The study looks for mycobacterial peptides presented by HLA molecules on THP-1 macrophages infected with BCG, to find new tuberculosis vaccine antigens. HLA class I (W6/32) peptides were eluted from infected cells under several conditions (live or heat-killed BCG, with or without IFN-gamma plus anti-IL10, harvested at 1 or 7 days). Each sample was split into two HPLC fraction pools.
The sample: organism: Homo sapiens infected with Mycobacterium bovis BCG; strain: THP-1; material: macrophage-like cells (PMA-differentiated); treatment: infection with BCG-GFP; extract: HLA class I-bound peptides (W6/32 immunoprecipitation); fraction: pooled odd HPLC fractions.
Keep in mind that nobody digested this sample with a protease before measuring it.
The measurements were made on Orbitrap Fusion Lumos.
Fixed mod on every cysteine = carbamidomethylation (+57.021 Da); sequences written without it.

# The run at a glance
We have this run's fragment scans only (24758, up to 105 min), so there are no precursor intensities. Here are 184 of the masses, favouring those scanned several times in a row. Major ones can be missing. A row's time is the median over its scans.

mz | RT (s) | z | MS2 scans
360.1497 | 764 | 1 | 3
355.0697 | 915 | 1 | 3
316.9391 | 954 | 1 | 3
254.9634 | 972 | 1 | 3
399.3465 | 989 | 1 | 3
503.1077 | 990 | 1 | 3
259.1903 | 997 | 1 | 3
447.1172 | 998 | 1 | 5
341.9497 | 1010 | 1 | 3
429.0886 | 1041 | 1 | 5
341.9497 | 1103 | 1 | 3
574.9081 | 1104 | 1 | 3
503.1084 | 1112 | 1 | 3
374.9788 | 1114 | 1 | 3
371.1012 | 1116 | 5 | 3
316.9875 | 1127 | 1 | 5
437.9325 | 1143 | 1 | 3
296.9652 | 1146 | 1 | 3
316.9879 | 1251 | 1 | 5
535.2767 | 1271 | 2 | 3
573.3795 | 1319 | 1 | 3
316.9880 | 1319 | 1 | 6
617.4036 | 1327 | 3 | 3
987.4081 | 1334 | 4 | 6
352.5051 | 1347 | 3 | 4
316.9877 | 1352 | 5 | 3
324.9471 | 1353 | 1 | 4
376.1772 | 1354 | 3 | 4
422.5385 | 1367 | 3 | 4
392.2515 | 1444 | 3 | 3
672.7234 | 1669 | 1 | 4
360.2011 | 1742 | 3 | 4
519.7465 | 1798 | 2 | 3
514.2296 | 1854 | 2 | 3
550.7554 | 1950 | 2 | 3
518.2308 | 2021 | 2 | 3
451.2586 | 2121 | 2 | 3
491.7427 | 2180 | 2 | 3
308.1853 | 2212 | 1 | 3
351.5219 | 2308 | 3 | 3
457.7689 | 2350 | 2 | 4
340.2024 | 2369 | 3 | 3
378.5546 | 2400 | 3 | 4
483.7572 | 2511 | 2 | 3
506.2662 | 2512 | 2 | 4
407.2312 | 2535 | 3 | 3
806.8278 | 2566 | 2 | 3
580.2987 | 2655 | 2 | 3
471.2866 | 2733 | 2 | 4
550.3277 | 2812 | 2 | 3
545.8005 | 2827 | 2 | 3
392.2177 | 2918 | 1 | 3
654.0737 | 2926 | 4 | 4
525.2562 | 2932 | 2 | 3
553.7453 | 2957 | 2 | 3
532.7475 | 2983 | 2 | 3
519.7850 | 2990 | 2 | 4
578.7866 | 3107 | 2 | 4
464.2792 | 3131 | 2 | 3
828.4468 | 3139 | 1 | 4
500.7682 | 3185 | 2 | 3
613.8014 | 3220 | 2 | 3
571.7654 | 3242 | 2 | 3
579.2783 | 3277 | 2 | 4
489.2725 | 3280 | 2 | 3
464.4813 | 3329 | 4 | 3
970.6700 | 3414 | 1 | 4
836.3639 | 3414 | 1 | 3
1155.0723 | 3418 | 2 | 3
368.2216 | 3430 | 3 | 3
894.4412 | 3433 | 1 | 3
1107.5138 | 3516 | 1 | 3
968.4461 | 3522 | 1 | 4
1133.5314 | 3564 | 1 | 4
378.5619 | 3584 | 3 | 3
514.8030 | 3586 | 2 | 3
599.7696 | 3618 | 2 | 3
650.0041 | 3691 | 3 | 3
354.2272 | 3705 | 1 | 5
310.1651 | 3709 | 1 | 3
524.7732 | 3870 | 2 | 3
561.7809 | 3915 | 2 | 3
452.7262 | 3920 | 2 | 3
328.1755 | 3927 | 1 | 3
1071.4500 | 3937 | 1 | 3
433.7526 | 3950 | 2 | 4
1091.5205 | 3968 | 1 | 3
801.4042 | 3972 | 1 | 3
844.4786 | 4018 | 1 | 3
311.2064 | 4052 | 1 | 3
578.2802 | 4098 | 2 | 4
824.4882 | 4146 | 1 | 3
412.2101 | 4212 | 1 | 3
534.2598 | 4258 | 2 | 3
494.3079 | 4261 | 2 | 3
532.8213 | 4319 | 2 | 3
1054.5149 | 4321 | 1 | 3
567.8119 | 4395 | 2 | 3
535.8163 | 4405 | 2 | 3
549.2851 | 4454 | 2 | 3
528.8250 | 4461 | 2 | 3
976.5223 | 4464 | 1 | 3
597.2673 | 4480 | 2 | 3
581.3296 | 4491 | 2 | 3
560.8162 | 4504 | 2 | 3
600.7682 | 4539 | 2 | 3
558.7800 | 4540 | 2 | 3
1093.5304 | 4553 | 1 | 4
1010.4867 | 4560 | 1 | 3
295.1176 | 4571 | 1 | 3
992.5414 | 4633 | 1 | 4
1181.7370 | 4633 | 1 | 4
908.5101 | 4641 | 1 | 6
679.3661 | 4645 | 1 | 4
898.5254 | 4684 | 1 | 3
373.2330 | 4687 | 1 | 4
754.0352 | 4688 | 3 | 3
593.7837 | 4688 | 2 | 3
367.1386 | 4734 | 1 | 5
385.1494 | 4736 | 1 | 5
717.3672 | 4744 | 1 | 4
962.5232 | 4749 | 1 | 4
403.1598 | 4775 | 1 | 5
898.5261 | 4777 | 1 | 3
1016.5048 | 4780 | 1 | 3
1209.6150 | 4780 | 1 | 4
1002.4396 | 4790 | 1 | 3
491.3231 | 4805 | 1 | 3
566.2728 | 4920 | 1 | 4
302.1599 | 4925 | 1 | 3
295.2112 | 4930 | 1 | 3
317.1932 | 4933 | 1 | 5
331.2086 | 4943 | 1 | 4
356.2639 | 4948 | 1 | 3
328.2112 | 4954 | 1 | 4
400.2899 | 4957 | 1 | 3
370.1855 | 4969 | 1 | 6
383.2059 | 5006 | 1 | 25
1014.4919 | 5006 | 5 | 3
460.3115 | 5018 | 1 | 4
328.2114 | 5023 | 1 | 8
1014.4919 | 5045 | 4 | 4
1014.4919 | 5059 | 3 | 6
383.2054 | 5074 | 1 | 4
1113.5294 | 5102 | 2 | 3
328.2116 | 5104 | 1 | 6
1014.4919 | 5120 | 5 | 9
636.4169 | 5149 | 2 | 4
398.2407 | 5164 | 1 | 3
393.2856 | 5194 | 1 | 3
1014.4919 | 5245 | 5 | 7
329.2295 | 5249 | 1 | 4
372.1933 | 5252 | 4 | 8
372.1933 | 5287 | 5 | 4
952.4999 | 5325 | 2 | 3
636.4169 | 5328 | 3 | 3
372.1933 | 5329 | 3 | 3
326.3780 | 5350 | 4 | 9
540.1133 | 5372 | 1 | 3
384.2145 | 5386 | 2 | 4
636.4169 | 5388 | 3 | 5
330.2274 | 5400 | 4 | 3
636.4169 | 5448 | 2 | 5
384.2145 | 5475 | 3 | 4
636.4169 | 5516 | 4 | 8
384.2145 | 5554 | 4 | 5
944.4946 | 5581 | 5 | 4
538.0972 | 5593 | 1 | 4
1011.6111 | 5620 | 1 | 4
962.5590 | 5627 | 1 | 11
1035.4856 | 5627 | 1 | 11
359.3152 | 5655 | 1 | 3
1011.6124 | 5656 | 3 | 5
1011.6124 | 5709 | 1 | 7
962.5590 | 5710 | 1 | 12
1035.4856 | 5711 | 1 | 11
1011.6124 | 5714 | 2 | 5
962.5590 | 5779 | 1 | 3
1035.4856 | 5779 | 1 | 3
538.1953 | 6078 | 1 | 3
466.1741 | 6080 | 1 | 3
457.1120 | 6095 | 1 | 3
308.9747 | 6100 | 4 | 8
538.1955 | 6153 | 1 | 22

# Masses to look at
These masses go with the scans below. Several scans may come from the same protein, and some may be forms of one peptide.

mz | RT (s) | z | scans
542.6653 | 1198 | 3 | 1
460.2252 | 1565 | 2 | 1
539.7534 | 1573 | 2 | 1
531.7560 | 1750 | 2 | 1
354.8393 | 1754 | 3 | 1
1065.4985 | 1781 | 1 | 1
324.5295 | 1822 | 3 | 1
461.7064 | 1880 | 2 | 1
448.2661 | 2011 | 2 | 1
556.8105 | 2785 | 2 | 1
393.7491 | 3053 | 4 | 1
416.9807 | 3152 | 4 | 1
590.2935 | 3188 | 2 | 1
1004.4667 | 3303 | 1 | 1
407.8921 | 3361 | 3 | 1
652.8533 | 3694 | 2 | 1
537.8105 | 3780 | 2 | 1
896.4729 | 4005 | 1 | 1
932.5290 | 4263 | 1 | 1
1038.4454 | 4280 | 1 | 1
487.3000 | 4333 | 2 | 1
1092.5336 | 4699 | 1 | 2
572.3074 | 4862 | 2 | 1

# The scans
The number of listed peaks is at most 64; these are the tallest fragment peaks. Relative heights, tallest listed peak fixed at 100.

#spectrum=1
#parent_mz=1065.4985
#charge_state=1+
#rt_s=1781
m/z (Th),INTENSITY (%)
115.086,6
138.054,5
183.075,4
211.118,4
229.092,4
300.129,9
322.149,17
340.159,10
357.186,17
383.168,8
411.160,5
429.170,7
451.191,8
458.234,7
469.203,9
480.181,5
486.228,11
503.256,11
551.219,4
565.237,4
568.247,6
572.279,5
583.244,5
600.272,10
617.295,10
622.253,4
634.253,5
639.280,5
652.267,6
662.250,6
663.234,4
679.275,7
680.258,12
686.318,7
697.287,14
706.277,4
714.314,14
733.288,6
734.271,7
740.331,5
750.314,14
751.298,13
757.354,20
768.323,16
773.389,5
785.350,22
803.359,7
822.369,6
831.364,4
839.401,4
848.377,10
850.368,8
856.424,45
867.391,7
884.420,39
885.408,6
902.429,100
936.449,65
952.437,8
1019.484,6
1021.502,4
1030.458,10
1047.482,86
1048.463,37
Annotation:
y8	936.449
b3 +EAR	357.186
b4 +E	486.228
b5 +N	600.272
b6 +N	714.314
b7 +A	785.350
b8 +V	884.420
b4-NH3	469.203
b5-NH3	583.244
b6-NH3	697.287
b7-NH3	768.323
b8-NH3	867.391
a4	458.234
a5	572.279
a6	686.318
a7	757.354
a8	856.424
prec-H2O	1047.482
prec-NH3	1048.463
int(NN)	229.092
int(NNA)	300.129
int(ENNA)	429.170
Assignment: EARENNAVY (very high, 99%)
From: Adapter SH3BGRL (SH3BGRL, O75368, Homo sapiens)

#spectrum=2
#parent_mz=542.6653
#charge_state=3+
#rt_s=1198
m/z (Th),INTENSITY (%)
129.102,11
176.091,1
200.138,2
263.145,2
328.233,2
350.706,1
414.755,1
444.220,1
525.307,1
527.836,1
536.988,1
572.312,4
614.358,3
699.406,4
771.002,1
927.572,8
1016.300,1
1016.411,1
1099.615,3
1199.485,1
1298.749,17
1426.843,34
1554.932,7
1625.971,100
Annotation:
y4	444.220
y5 +K	572.312
y6++ +K	350.706
y7++ +K	414.755
y8 +V	927.572
y10 +GD	1099.615
y11++ +K	614.358
y12 +A	1298.749
y13 +K	1426.843
y14 +K	1554.932
b2 +AK	200.138
b3 +K	328.233
b7	699.406
b10++ +VKK	527.836
prec-NH3+++	536.988
prec	1625.971
Assignment: AKKAKGDVKKKGRPD (very high, 99%)
From: RRP12-like protein (RRP12, Q5JTH9, Homo sapiens)

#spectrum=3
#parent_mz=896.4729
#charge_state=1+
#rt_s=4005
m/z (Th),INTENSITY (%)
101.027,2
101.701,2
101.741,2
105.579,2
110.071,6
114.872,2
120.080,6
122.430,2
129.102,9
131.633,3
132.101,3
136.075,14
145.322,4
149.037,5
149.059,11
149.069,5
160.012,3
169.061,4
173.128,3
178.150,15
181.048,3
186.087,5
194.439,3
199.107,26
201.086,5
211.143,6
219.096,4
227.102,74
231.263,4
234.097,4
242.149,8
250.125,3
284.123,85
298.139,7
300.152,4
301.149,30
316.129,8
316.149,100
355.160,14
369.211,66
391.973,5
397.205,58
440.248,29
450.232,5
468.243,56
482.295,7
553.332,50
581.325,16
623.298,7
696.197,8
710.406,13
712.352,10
Annotation:
y2 +AE	219.096
y3 +P	316.149
b2 +EP	227.102
b3 +G	284.123
b4 +A	355.160
b5 +I	468.243
b6 +L	581.325
y2-H2O	201.086
y3-H2O	298.139
b5-H2O	450.232
a2	199.107
a5	440.248
a6	553.332
int(LP)	211.143
int(GAI)	242.149
Assignment: EPGAILPAE (moderate, 80%); PEGAILPAE (very low, 10%)
From: Transmembrane protein 132A (TMEM132A, Q24JP5, Homo sapiens), if the peptide is right

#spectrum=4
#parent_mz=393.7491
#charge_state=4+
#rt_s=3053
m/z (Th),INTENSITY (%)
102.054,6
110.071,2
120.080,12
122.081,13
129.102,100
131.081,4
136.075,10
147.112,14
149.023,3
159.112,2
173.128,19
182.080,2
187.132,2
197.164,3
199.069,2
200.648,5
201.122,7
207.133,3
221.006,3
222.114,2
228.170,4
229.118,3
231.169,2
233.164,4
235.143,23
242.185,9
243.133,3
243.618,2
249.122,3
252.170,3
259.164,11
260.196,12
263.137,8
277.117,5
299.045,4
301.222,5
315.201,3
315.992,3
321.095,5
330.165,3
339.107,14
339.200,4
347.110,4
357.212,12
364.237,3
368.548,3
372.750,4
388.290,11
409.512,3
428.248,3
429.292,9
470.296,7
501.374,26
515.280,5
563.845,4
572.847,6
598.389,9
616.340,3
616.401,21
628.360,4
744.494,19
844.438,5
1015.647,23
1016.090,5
Annotation:
y1 +K	147.112
y2 +I	260.196
y3 +K	388.290
y4 +L	501.374
y5 +D	616.401
y6 +K	744.494
y6++	372.750
y7++ +L	429.292
y9 +SA	1015.647
y10++ +E	572.847
b2 +VK	228.170
b3 +S	315.201
y1-H2O	129.102
y2-H2O	242.185
y5-H2O	598.389
y6-NH3++	364.237
y10-H2O++	563.845
int(SLE)	330.165
int(LKD)	357.212
int(ALKD)	428.248
int(LKDL)	470.296
E immonium	102.054
Assignment: VKSLESALKDLKIK (very high, 99%)
From: Actin-related protein 2/3 complex subunit 1B (ARPC1B, O15143, Homo sapiens)

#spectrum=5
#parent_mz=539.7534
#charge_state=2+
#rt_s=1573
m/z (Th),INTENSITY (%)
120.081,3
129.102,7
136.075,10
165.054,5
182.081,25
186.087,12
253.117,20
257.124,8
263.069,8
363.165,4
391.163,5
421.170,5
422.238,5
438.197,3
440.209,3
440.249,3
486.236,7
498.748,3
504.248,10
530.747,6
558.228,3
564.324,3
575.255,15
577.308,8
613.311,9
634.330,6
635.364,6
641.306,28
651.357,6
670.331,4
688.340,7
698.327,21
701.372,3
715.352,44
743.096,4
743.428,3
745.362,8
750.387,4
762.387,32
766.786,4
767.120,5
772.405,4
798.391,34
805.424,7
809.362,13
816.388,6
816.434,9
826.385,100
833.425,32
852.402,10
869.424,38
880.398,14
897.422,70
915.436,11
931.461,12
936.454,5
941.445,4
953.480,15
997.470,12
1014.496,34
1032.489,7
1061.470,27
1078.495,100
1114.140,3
Annotation:
y1 +Y	182.081
y2 +A	253.117
y4 +GQ	438.197
y5 +H	575.255
y6 +I	688.340
y7 +K	816.434
y8 +D	931.461
b2 +M(ox)D	263.069
b3 +K	391.163
b4 +I	504.248
b5 +H	641.306
b6 +G	698.327
b7 +Q	826.385
b8 +A	897.422
y4-NH3	421.170
y5-NH3	558.228
b4-CH4SO	440.249
b4-H2O	486.236
b5-CH4SO	577.308
b6-CH4SO	634.330
b7-CH4SO	762.387
b7-NH3	809.362
b8-CH4SO	833.425
b8-NH3	880.398
b8-H2O++	440.209
a3	363.165
a5	613.311
a6	670.331
a7	798.391
a8	869.424
prec-H2O++	530.747
prec	1078.495
int(GQ)	186.087
int(GQA)	257.124
Y immonium	136.075
Assignment: M(ox)DKIHGQAY (very high, 99%)
From: Zinc finger MYM-type protein 1 (ZMYM1, Q5SVZ6, Homo sapiens)

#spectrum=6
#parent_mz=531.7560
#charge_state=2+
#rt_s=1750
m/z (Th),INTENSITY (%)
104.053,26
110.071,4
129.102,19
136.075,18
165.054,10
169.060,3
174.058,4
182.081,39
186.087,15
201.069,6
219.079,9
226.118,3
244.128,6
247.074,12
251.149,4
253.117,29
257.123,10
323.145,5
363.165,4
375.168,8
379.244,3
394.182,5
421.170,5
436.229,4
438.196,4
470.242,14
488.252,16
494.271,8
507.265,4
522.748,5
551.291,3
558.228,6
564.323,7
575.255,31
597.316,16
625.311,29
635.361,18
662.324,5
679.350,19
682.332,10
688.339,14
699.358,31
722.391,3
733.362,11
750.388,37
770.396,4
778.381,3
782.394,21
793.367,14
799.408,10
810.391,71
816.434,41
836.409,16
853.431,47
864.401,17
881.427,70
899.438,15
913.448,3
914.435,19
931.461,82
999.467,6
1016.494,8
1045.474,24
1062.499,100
Compared with scan 5, this peptide measures about 15.99 Da lighter. Recurring here: that scan's y1, y2, y4, y5, y6, y7 and y8. Moved by the same mass: that scan's b2 to 247.074, b3 to 375.168, b4 to 488.252, b5 to 625.311, b6 to 682.332.
Annotation:
y1 +Y	182.081
y2 +A	253.117
y4 +GQ	438.196
y5 +H	575.255
y6 +I	688.339
y7 +K	816.434
y8 +D	931.461
b2 +MD	247.074
b3 +K	375.168
b4 +I	488.252
b5 +H	625.311
b6 +G	682.332
b7 +Q	810.391
b8 +A	881.427
y3-H2O	363.165
y4-NH3	421.170
y5-NH3	558.228
y7-NH3	799.408
y8-H2O	913.448
y8-NH3	914.435
b4-H2O	470.242
b7-NH3	793.367
b8-NH3	864.401
a2	219.079
a5	597.316
a7	782.394
a8	853.431
prec-H2O++	522.748
prec	1062.499
int(GQ)	186.087
int(DK)	244.128
int(IH)	251.149
int(GQA)	257.123
int(HGQ)	323.145
int(KIH)	379.244
int(HGQA)	394.182
int(IHGQ)	436.229
int(DKIH)	494.271
M immonium	104.053
H immonium	110.071
Y immonium	136.075
Assignment: MDKIHGQAY (very high, 99%)
From: Zinc finger MYM-type protein 1 (ZMYM1, Q5SVZ6, Homo sapiens)

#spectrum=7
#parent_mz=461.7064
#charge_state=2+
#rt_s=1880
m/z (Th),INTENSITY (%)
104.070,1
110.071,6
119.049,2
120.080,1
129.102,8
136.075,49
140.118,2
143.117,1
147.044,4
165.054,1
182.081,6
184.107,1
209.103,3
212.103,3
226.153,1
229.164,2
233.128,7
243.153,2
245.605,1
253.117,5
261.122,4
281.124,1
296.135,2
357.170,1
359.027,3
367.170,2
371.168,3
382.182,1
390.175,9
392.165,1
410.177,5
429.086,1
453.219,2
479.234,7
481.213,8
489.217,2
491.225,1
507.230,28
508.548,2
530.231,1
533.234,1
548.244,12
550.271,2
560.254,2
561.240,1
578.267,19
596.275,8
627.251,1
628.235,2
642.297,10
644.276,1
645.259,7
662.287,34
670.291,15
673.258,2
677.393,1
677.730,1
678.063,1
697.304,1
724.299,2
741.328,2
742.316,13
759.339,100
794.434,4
Annotation:
y1 +Y	182.081
y2 +A	253.117
y3 +H	390.175
y4 +T	491.225
y5 +G	548.244
y6 +N	662.287
y7 +P	759.339
b2 +YP	261.122
b5 +NGT	533.234
b6 +H	670.291
b7 +A	741.328
b7++	371.168
y5-H2O	530.231
y6-H2O	644.276
y6-NH3	645.259
y7-NH3	742.316
b7-NH3	724.299
a2	233.128
a6	642.297
int(PN-CO)	184.107
int(HA)	209.103
int(PN)	212.103
int(GTH)	296.135
int(GTHA)	367.170
int(NGTH)	410.177
int(PNGTH)	507.230
int(PNGTHA)	578.267
H immonium	110.071
Y immonium	136.075
Assignment: YPNGTHAY (very high, 99%)
From: Probable JmjC domain-containing histone demethylation protein 2C (JMJD1C, Q15652, Homo sapiens)

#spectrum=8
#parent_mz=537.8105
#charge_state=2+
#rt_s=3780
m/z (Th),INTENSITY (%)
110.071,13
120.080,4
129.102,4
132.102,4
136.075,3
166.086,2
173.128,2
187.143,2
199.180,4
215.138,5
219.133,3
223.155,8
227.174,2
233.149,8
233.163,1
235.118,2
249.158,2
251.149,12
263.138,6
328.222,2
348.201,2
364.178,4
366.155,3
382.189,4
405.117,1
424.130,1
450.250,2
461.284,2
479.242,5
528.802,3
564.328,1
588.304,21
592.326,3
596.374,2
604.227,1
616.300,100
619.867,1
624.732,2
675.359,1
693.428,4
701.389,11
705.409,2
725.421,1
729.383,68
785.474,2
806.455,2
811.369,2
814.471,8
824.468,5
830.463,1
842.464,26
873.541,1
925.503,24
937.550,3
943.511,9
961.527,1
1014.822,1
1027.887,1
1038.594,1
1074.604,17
Annotation:
y1 +L	132.102
y2 +T	233.149
y5 +HLL	596.374
y6 +P	693.428
y7 +M	824.468
y8 +L	937.550
b2 +HL	251.149
b3 +M	382.189
b4 +P	479.242
b5 +H	616.300
b6 +L	729.383
b7 +L	842.464
b8 +T	943.511
y2-H2O	215.138
y3-H2O	328.222
y7-H2O	806.455
b3-H2O	364.178
b8-H2O	925.503
a2	223.155
a5	588.304
a6	701.389
a7	814.471
prec-H2O++	528.802
prec	1074.604
int(LL-CO)	199.180
int(LL)	227.174
int(PH)	235.118
int(PHL)	348.201
int(MPH)	366.155
int(PHLL)	461.284
H immonium	110.071
Assignment: HLMPHLLTL (very high, 99%)
From: Serine/threonine-protein phosphatase 4 regulatory subunit 1 (PPP4R1, Q8TF05, Homo sapiens)

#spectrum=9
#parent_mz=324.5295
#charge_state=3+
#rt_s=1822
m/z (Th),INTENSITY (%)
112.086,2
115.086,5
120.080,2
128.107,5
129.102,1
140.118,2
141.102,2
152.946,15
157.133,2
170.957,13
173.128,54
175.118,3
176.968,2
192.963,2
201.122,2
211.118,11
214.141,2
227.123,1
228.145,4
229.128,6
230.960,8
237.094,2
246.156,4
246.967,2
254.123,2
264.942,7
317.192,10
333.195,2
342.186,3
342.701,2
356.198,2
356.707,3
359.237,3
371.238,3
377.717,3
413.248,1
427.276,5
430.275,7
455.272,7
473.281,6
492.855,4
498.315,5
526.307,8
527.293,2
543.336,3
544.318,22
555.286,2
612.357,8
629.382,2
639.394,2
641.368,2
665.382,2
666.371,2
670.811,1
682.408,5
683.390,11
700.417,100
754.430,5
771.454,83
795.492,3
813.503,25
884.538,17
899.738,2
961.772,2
Annotation:
y2 +RA	246.156
y3 +A	317.192
y4 +L	430.275
y5 +N	544.318
y6 +R	700.417
y7 +A	771.454
y8 +L	884.538
b2 +SL	201.122
y2-H2O	228.145
y2-NH3	229.128
y4-NH3	413.248
y5-NH3	527.293
y6-NH3	683.390
y7-NH3	754.430
y7-NH3++	377.717
a2	173.128
int(ARN)	342.186
int(LARN)	455.272
R-NH3 immonium	112.086
Assignment: SLARNLARA (very high, 99%)
From: Nuclear pore complex protein Nup85 (NUP85, Q9BW27, Homo sapiens)

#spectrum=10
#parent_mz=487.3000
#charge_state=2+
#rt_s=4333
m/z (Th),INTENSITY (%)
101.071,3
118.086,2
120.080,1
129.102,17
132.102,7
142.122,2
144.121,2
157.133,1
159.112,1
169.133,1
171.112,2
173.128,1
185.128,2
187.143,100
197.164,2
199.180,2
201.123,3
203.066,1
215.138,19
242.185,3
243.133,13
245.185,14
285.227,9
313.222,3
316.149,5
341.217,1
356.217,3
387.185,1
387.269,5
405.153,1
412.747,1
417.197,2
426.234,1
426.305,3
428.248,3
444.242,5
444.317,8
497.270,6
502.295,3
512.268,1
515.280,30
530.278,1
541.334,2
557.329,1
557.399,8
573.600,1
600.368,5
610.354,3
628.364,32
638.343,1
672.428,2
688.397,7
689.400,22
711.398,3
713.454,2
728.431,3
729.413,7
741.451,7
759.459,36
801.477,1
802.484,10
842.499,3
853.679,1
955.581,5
Annotation:
y1 +I	132.102
y2 +L	245.185
y4 +KA	444.317
y5 +I	557.399
y6 +D	672.428
y7 +S	759.459
b2 +TL	215.138
b4 +SD	417.197
b5 +I	530.278
b7 +KA	729.413
b8 +L	842.499
y4-H2O	426.305
y7-H2O	741.451
b5-H2O	512.268
b7-H2O	711.398
b8-H2O++	412.747
a2	187.143
int(AL-CO)	157.133
int(LS-CO)	173.128
int(AL)	185.128
int(LS)	201.123
int(SD)	203.066
int(IK)	242.185
int(IKA)	313.222
int(LSD)	316.149
int(DIKA)	428.248
int(SDIK)	444.242
Assignment: TLSDIKALI (very high, 99%)
From: Alpha-actinin-4 (ACTN4, O43707, Homo sapiens)

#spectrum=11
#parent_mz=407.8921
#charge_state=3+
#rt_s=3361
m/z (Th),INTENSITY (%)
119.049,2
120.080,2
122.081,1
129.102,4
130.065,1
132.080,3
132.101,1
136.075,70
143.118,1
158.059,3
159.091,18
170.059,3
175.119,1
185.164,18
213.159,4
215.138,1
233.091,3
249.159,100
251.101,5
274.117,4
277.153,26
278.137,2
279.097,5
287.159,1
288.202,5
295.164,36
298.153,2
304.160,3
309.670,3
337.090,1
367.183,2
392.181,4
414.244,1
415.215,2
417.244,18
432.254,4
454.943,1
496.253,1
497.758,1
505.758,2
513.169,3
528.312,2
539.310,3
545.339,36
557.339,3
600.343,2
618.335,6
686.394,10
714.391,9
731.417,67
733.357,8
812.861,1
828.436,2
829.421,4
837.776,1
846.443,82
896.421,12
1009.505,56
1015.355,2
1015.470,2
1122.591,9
Annotation:
y1 +L	132.101
y2 +R	288.202
y3 +E	417.244
y4 +K	545.339
y5 +W	731.417
y6 +D	846.443
y7 +Y	1009.505
y8 +L	1122.591
b2 +VL	213.159
y4-NH3	528.312
y5-NH3	714.391
y6-H2O	828.436
y6-NH3	829.421
y6-NH3++	415.215
y7-H2O++	496.253
a2	185.164
int(LY-CO)	249.159
int(YD-CO)	251.101
int(LY)	277.153
int(YD)	279.097
int(LYD)	392.181
int(KER)	414.244
Y immonium	136.075
W immonium	159.091
Assignment: VLYDWKERL (very high, 99%)
From: C-myc promoter-binding protein (DENND4A, Q7Z401, Homo sapiens)

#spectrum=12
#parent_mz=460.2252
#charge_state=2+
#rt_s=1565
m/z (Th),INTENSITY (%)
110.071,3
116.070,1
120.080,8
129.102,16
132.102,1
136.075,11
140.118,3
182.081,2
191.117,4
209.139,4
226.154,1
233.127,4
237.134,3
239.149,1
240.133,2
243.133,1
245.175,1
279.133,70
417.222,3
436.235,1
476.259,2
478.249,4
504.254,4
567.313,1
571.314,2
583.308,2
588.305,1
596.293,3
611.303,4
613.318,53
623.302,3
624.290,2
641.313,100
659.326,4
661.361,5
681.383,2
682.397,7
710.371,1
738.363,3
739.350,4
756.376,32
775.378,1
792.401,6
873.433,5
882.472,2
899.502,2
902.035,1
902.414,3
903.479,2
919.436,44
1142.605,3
Annotation: nothing assigned
Assignment: no peptide assigned

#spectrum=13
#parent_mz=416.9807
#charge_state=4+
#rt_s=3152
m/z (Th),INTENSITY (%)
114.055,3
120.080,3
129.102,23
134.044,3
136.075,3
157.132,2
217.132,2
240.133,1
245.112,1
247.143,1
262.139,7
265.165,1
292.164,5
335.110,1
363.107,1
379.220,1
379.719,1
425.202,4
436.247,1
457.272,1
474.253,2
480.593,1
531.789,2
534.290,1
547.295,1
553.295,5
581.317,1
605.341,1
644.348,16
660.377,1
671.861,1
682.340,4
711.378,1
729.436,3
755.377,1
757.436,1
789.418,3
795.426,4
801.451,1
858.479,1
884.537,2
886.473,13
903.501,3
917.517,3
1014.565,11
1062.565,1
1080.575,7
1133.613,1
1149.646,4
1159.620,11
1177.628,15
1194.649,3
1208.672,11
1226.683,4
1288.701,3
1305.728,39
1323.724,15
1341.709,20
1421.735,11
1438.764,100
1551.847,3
Annotation:
y1 +D	134.044
y2 +K	262.139
y3 +Y	425.202
y4 +K	553.295
y5 +E	682.340
y6 +L	795.426
y9 +RKD	1194.649
y10 +F	1341.709
y11 +P	1438.764
y12 +L	1551.847
b1 +(ac)-A	114.055
y2-NH3	245.112
y9-NH3	1177.628
y11-NH3	1421.735
y11-NH3++	711.378
int(KY)	292.164
int(LEKY)	534.290
int(FRKD)	547.295
int(PFRKD)	644.348
int(PFRKDL)	757.436
F immonium	120.080
Y immonium	136.075
Assignment: (ac)-ALPFRKDLEKYKD (very high, 99%)
From: Tropomodulin-3 (TMOD3, Q9NYL9, Homo sapiens)

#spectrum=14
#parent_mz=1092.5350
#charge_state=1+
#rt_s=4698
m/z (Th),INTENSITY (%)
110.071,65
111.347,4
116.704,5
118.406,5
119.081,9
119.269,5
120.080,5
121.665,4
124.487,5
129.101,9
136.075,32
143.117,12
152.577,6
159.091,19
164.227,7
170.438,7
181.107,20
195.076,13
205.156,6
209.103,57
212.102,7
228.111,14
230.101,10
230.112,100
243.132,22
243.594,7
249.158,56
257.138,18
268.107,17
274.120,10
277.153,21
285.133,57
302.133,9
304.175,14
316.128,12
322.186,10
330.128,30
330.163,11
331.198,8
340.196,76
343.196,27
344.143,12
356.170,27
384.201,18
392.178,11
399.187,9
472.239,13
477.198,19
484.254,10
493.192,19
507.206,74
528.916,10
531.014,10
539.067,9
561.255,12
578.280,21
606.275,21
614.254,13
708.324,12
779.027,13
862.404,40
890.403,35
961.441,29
Annotation:
y3 +HAL	340.196
b2 +YI	277.153
b3 +D	392.178
b4 +D	507.206
b5 +V	606.275
b7 +FH	890.403
b8 +A	961.441
y3-H2O	322.186
a2	249.158
a5	578.280
a7	862.404
int(DDV)	330.128
int(IDD)	344.143
int(FHA)	356.170
int(VFH)	384.201
int(DDVF)	477.198
H immonium	110.071
F immonium	120.080
Y immonium	136.075
Assignment: YIDDVFHAL (very high, 99%)
From: GTP-binding protein Rit1 (RIT1, Q92963, Homo sapiens)

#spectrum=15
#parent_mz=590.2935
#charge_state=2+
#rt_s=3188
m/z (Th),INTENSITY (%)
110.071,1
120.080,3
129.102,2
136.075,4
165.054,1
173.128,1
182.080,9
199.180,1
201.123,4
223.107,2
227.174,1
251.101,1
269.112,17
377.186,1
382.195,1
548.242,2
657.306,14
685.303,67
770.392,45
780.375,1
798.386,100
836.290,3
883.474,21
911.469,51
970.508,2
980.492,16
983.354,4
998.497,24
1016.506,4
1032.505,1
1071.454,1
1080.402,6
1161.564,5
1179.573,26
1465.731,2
Annotation:
y1 +Y	182.080
y2 +S	269.112
y3 +L	382.195
y8	1032.505
b4	548.242
b5 +H	685.303
b6 +L	798.386
b7 +L	911.469
b8 +S	998.497
y2-H2O	251.101
b6-H2O	780.375
b8-H2O	980.492
a5	657.306
a6	770.392
a7	883.474
a8	970.508
prec	1179.573
int(LS-CO)	173.128
int(LL-CO)	199.180
int(LS)	201.123
int(LL)	227.174
H immonium	110.071
F immonium	120.080
Y immonium	136.075
Assignment: FDREHLLSY (very high, 99%)
From: Tropomodulin-3 (TMOD3, Q9NYL9, Homo sapiens)

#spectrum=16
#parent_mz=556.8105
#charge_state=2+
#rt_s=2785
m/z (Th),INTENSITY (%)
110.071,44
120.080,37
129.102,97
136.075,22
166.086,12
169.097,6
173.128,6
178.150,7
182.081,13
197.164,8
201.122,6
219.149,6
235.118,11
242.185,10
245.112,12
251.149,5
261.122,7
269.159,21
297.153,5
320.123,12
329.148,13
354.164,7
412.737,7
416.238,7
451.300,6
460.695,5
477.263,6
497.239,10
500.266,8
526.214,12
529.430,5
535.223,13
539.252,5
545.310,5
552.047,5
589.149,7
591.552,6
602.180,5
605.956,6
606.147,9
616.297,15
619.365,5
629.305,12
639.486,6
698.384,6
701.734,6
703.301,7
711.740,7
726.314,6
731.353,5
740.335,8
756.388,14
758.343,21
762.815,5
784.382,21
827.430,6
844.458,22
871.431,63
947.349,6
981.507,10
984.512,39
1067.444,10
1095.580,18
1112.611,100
Annotation:
y2 +HL	269.159
y5 +TMQ	629.305
y6 +E	758.343
y7 +L	871.431
y8 +L	984.512
b2 +KL	242.185
b7	844.458
b8 +H	981.507
y2-H2O	251.149
y6-H2O	740.335
b6-H2O	698.384
b7-NH3	827.430
prec	1112.611
H immonium	110.071
Assignment: KLLETMQHL (very high, 99%)
From: Coiled-coil alpha-helical rod protein 1 (CCHCR1, Q8TD31, Homo sapiens)

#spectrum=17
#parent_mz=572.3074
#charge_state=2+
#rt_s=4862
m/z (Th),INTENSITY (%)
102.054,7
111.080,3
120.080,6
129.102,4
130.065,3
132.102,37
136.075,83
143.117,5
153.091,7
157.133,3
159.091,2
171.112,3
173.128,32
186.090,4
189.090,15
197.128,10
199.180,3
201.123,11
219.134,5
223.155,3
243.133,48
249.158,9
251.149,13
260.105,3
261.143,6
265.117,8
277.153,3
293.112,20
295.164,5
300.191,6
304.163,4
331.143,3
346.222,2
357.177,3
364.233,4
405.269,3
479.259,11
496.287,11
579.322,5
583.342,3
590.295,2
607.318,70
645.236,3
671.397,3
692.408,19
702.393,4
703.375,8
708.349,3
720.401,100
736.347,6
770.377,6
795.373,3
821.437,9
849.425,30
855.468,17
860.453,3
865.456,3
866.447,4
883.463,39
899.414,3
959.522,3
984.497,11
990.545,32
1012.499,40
Annotation:
y1 +L	132.102
y2 +E	261.143
b2 +HL	251.149
b3 +L	364.233
b4 +D	479.259
b5 +Q	607.318
b5++	304.163
b6 +L	720.401
b7 +Y	883.463
b8 +E	1012.499
y2-H2O	243.133
b3-H2O	346.222
b5-NH3	590.295
b6-H2O	702.393
b6-NH3	703.375
b7-H2O	865.456
a2	223.155
a5	579.322
a6	692.408
a7	855.468
int(LY-CO)	249.158
int(YE-CO)	265.117
int(LY)	277.153
int(YE)	293.112
int(LDQ)	357.177
E immonium	102.054
Y immonium	136.075
Assignment: HLLDQLYEL (very high, 99%)
From: Neuralized-like protein 2 (NEURL2, Q9BR09, Homo sapiens)

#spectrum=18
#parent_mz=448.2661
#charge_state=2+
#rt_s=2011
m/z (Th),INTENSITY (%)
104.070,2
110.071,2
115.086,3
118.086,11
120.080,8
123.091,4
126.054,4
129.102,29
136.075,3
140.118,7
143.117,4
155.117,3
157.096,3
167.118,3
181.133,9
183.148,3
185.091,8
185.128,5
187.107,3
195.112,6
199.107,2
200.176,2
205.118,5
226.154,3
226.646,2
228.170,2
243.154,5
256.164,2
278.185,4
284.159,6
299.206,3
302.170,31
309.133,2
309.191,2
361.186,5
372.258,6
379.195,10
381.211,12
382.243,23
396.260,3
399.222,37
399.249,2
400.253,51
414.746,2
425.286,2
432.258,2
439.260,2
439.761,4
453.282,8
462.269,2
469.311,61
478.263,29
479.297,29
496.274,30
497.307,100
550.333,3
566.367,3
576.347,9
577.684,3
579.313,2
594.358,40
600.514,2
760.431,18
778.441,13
Annotation:
y1 +V	118.086
y2 +S	205.118
y3 +P	302.170
y4 +P	399.222
y5 +P	496.274
b2 +KV	228.170
b3 +A	299.206
b4 +T	400.253
b5 +P	497.307
b6 +P	594.358
b8 +PS	778.441
y2-H2O	187.107
y3-H2O	284.159
y4-H2O	381.211
y5-H2O	478.263
y6-H2O	579.313
b4-H2O	382.243
b5-H2O	479.297
b6-H2O	576.347
b8-H2O	760.431
a2	200.176
a4	372.258
a5	469.311
a6	566.367
prec-H2O++	439.260
int(PS-CO)	157.096
int(PP-CO)	167.118
int(PS)	185.091
int(PP)	195.112
int(TP)	199.107
int(PPPS)	379.195
Assignment: KVATPPPSV (very high, 99%)
From: Tensin-3 (TNS3, Q68CZ2, Homo sapiens)

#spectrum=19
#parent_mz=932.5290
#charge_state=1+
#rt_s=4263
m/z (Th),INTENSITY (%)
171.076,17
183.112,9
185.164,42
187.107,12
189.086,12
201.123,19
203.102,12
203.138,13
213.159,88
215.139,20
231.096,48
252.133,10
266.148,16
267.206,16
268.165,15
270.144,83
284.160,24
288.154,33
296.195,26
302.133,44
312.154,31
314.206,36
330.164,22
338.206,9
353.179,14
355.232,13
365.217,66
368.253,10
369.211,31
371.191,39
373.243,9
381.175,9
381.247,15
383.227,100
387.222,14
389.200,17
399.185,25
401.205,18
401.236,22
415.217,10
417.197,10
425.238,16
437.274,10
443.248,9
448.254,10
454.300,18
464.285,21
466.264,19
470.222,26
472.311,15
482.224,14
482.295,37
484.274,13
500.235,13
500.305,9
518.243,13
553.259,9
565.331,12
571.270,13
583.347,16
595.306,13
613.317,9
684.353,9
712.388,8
Annotation:
y2 +AL	203.138
b2 +VL	213.159
b3 +T	314.206
b4 +S	401.236
b5 +V	500.305
y4-H2O	415.217
b4-H2O	383.227
b5-H2O	482.295
b6-H2O	583.347
b7-H2O	712.388
a2	185.164
a4	373.243
a5	472.311
int(TSV-H2O)	270.144
int(TSV)	288.154
int(TEA)	302.133
int(VTE-H2O)	312.154
int(VTE)	330.164
int(TSVT)	389.200
int(SVTE)	417.197
Assignment: VLTSVTEAL (high, 90%); SLLSVDSVL (very low, 10%)
From: C-myc promoter-binding protein (DENND4A, Q7Z401, Homo sapiens)

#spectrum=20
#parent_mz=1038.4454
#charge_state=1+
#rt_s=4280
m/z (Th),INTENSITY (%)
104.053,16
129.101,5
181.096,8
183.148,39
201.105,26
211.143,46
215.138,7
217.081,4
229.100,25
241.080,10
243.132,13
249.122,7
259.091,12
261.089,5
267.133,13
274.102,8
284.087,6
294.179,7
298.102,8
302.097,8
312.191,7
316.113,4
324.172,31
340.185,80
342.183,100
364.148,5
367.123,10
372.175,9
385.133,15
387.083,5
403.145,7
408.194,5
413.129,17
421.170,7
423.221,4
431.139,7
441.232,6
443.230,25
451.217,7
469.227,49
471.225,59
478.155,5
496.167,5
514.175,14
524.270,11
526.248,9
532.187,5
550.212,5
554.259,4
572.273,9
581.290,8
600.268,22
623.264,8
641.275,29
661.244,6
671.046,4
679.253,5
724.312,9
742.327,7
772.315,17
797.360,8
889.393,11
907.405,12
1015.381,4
Annotation:
y2 +TF	267.133
y8	907.405
b2 +MP	229.100
b3 +L	342.183
b4 +E	471.225
b5 +E	600.268
b7 +GD	772.315
y2-H2O	249.122
y3-H2O	364.148
y4-H2O	421.170
y5-H2O	550.212
y6-H2O	679.253
y8-H2O	889.393
a2	201.105
a4	443.230
a5	572.273
int(GDT)	274.102
int(EGD-H2O)	284.087
int(EEG-H2O)	298.102
int(EGD)	302.097
int(EEG)	316.113
int(PLE)	340.185
int(LEE)	372.175
int(EGDT)	403.145
int(EEGD)	431.139
int(PLEE)	469.227
int(PLEEG)	526.248
int(PLEEGD)	641.275
M immonium	104.053
Assignment: MPLEEGDTF (very high, 99%)
From: Splicing factor 3B subunit 3 (SF3B3, Q15393, Homo sapiens)

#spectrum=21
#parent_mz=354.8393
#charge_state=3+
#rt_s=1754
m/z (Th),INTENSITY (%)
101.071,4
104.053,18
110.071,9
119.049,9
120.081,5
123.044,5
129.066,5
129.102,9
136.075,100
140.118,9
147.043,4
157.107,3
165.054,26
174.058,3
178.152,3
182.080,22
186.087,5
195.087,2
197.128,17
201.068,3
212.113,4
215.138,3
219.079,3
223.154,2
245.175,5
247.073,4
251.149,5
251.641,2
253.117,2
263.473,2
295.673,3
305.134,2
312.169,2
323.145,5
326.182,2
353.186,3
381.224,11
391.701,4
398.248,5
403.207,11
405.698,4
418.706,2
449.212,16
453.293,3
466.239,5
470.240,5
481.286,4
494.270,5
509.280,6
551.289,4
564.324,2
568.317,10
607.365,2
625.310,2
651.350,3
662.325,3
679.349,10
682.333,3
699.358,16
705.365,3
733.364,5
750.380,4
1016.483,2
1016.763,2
Same neutral mass as scan 6, at another charge and at about the same time. Recurring here: scan 6's b2, b5, b6, y1 and y2.
Annotation:
y1 +Y	182.080
y2 +A	253.117
y8++	466.239
b2 +MD	247.073
b5 +KIH	625.310
b6 +G	682.333
b7++ +Q	405.698
b4-H2O	470.240
a2	219.079
int(HGQ)	323.145
int(DKIH)	494.270
Q immonium	101.071
M immonium	104.053
H immonium	110.071
Y immonium	136.075
Assignment: MDKIHGQAY (very high, 99%)
From: Zinc finger MYM-type protein 1 (ZMYM1, Q5SVZ6, Homo sapiens)

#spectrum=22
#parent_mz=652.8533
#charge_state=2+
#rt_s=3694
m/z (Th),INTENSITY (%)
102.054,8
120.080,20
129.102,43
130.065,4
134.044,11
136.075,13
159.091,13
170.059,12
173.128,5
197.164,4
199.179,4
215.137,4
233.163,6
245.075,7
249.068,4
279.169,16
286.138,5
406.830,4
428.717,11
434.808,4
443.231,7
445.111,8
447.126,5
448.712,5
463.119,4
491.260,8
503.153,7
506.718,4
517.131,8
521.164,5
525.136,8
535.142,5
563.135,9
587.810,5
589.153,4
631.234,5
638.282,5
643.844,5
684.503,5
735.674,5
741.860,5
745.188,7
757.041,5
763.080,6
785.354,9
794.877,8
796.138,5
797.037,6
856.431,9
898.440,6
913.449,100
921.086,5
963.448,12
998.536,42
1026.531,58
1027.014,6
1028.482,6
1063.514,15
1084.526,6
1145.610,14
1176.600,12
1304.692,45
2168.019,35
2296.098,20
Annotation:
y2 +FL	279.169
y9	1063.514
y10 +L	1176.600
b7	856.431
b7++	428.717
b8 +G	913.449
b9 +I	1026.531
y8-H2O	898.440
b8-NH3++	448.712
a9	998.536
prec-H2O++	643.844
prec	1304.692
E immonium	102.054
F immonium	120.080
Assignment: KLFNESHGIFL (very high, 99%)
From: Nuclear pore complex protein Nup85 (NUP85, Q9BW27, Homo sapiens)

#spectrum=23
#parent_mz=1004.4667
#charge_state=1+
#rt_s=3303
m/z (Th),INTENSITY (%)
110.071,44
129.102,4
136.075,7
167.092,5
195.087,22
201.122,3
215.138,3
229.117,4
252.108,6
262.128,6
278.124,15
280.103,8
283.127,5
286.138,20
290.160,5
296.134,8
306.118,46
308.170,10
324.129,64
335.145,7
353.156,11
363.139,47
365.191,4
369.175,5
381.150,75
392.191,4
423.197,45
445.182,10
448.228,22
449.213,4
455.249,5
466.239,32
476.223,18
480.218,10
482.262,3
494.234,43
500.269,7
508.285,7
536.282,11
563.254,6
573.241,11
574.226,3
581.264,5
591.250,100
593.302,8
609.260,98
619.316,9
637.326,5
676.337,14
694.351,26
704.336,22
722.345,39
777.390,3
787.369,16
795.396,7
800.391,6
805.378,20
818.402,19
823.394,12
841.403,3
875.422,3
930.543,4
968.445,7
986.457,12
Annotation:
y2 +TY	283.127
y7	818.402
y8 +G	875.422
b3 +EGH	324.129
b4 +G	381.150
b5 +L	494.234
b6 +D	609.260
b7 +L	722.345
b8 +T	823.394
y7-H2O	800.391
b4-H2O	363.139
b5-H2O	476.223
b6-H2O	591.250
b7-H2O	704.336
b8-H2O	805.378
a3	296.134
a4	353.156
a5	466.239
a6	581.264
a7	694.351
a8	795.396
prec-H2O	986.457
int(GH-CO)	167.092
int(GH)	195.087
int(LD-CO)	201.122
int(LT)	215.138
int(LD)	229.117
int(GHG)	252.108
int(GLD)	286.138
int(HGL)	308.170
int(GHGL)	365.191
int(HGLD)	423.197
H immonium	110.071
Y immonium	136.075
Assignment: EGHGLDLTY (very high, 99%)
From: Tensin-3 (TNS3, Q68CZ2, Homo sapiens)

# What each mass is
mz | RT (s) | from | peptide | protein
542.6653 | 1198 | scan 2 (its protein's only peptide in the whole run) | AKKAKGDVKKKGRPD | RRP12 (rests on one peptide)
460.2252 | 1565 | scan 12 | no label | -
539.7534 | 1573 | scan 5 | M(ox)DKIHGQAY | ZMYM1
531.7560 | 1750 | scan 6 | MDKIHGQAY | ZMYM1
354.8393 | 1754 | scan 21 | MDKIHGQAY | ZMYM1
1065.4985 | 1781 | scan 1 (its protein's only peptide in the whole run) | EARENNAVY | SH3BGRL (rests on one peptide)
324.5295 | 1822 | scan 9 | SLARNLARA | NUP85
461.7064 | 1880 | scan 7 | YPNGTHAY | JMJD1C
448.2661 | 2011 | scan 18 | KVATPPPSV | TNS3
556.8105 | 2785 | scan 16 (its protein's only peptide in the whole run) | KLLETMQHL | CCHCR1 (rests on one peptide)
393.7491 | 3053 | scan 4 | VKSLESALKDLKIK | ARPC1B
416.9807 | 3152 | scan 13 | (ac)-ALPFRKDLEKYKD | TMOD3
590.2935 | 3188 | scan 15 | FDREHLLSY | TMOD3
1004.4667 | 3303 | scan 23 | EGHGLDLTY | TNS3
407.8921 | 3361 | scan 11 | VLYDWKERL | DENND4A
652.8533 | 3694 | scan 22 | KLFNESHGIFL | NUP85
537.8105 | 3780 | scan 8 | HLMPHLLTL | PPP4R1
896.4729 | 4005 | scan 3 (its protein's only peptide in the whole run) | EPGAILPAE (uncertain) | TMEM132A, if the peptide is right (rests on one peptide)
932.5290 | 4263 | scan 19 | VLTSVTEAL | DENND4A
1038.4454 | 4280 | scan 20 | MPLEEGDTF | SF3B3
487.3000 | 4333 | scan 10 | TLSDIKALI | ACTN4
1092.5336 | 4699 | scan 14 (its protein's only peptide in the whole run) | YIDDVFHAL | RIT1 (rests on one peptide)
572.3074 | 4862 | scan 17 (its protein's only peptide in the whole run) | HLLDQLYEL | NEURL2 (rests on one peptide)

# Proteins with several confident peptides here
- Scans 9 and 22: 2 peptides of Nuclear pore complex protein Nup85 (NUP85, Q9BW27, Homo sapiens). These scans cover residues 70-80 and 638-646 of its 656 residues.
- Scans 11 and 19: 2 peptides of C-myc promoter-binding protein (DENND4A, Q7Z401, Homo sapiens). These scans cover residues 105-113 and 427-435 of its 1863 residues.
- Scans 13 and 15: 2 peptides of Tropomodulin-3 (TMOD3, Q9NYL9, Homo sapiens). These scans cover residues 2-14 and 64-72 of its 352 residues.
- Scans 18 and 23: 2 peptides of Tensin-3 (TNS3, Q68CZ2, Homo sapiens). These scans cover residues 3-11 and 1211-1219 of its 1445 residues.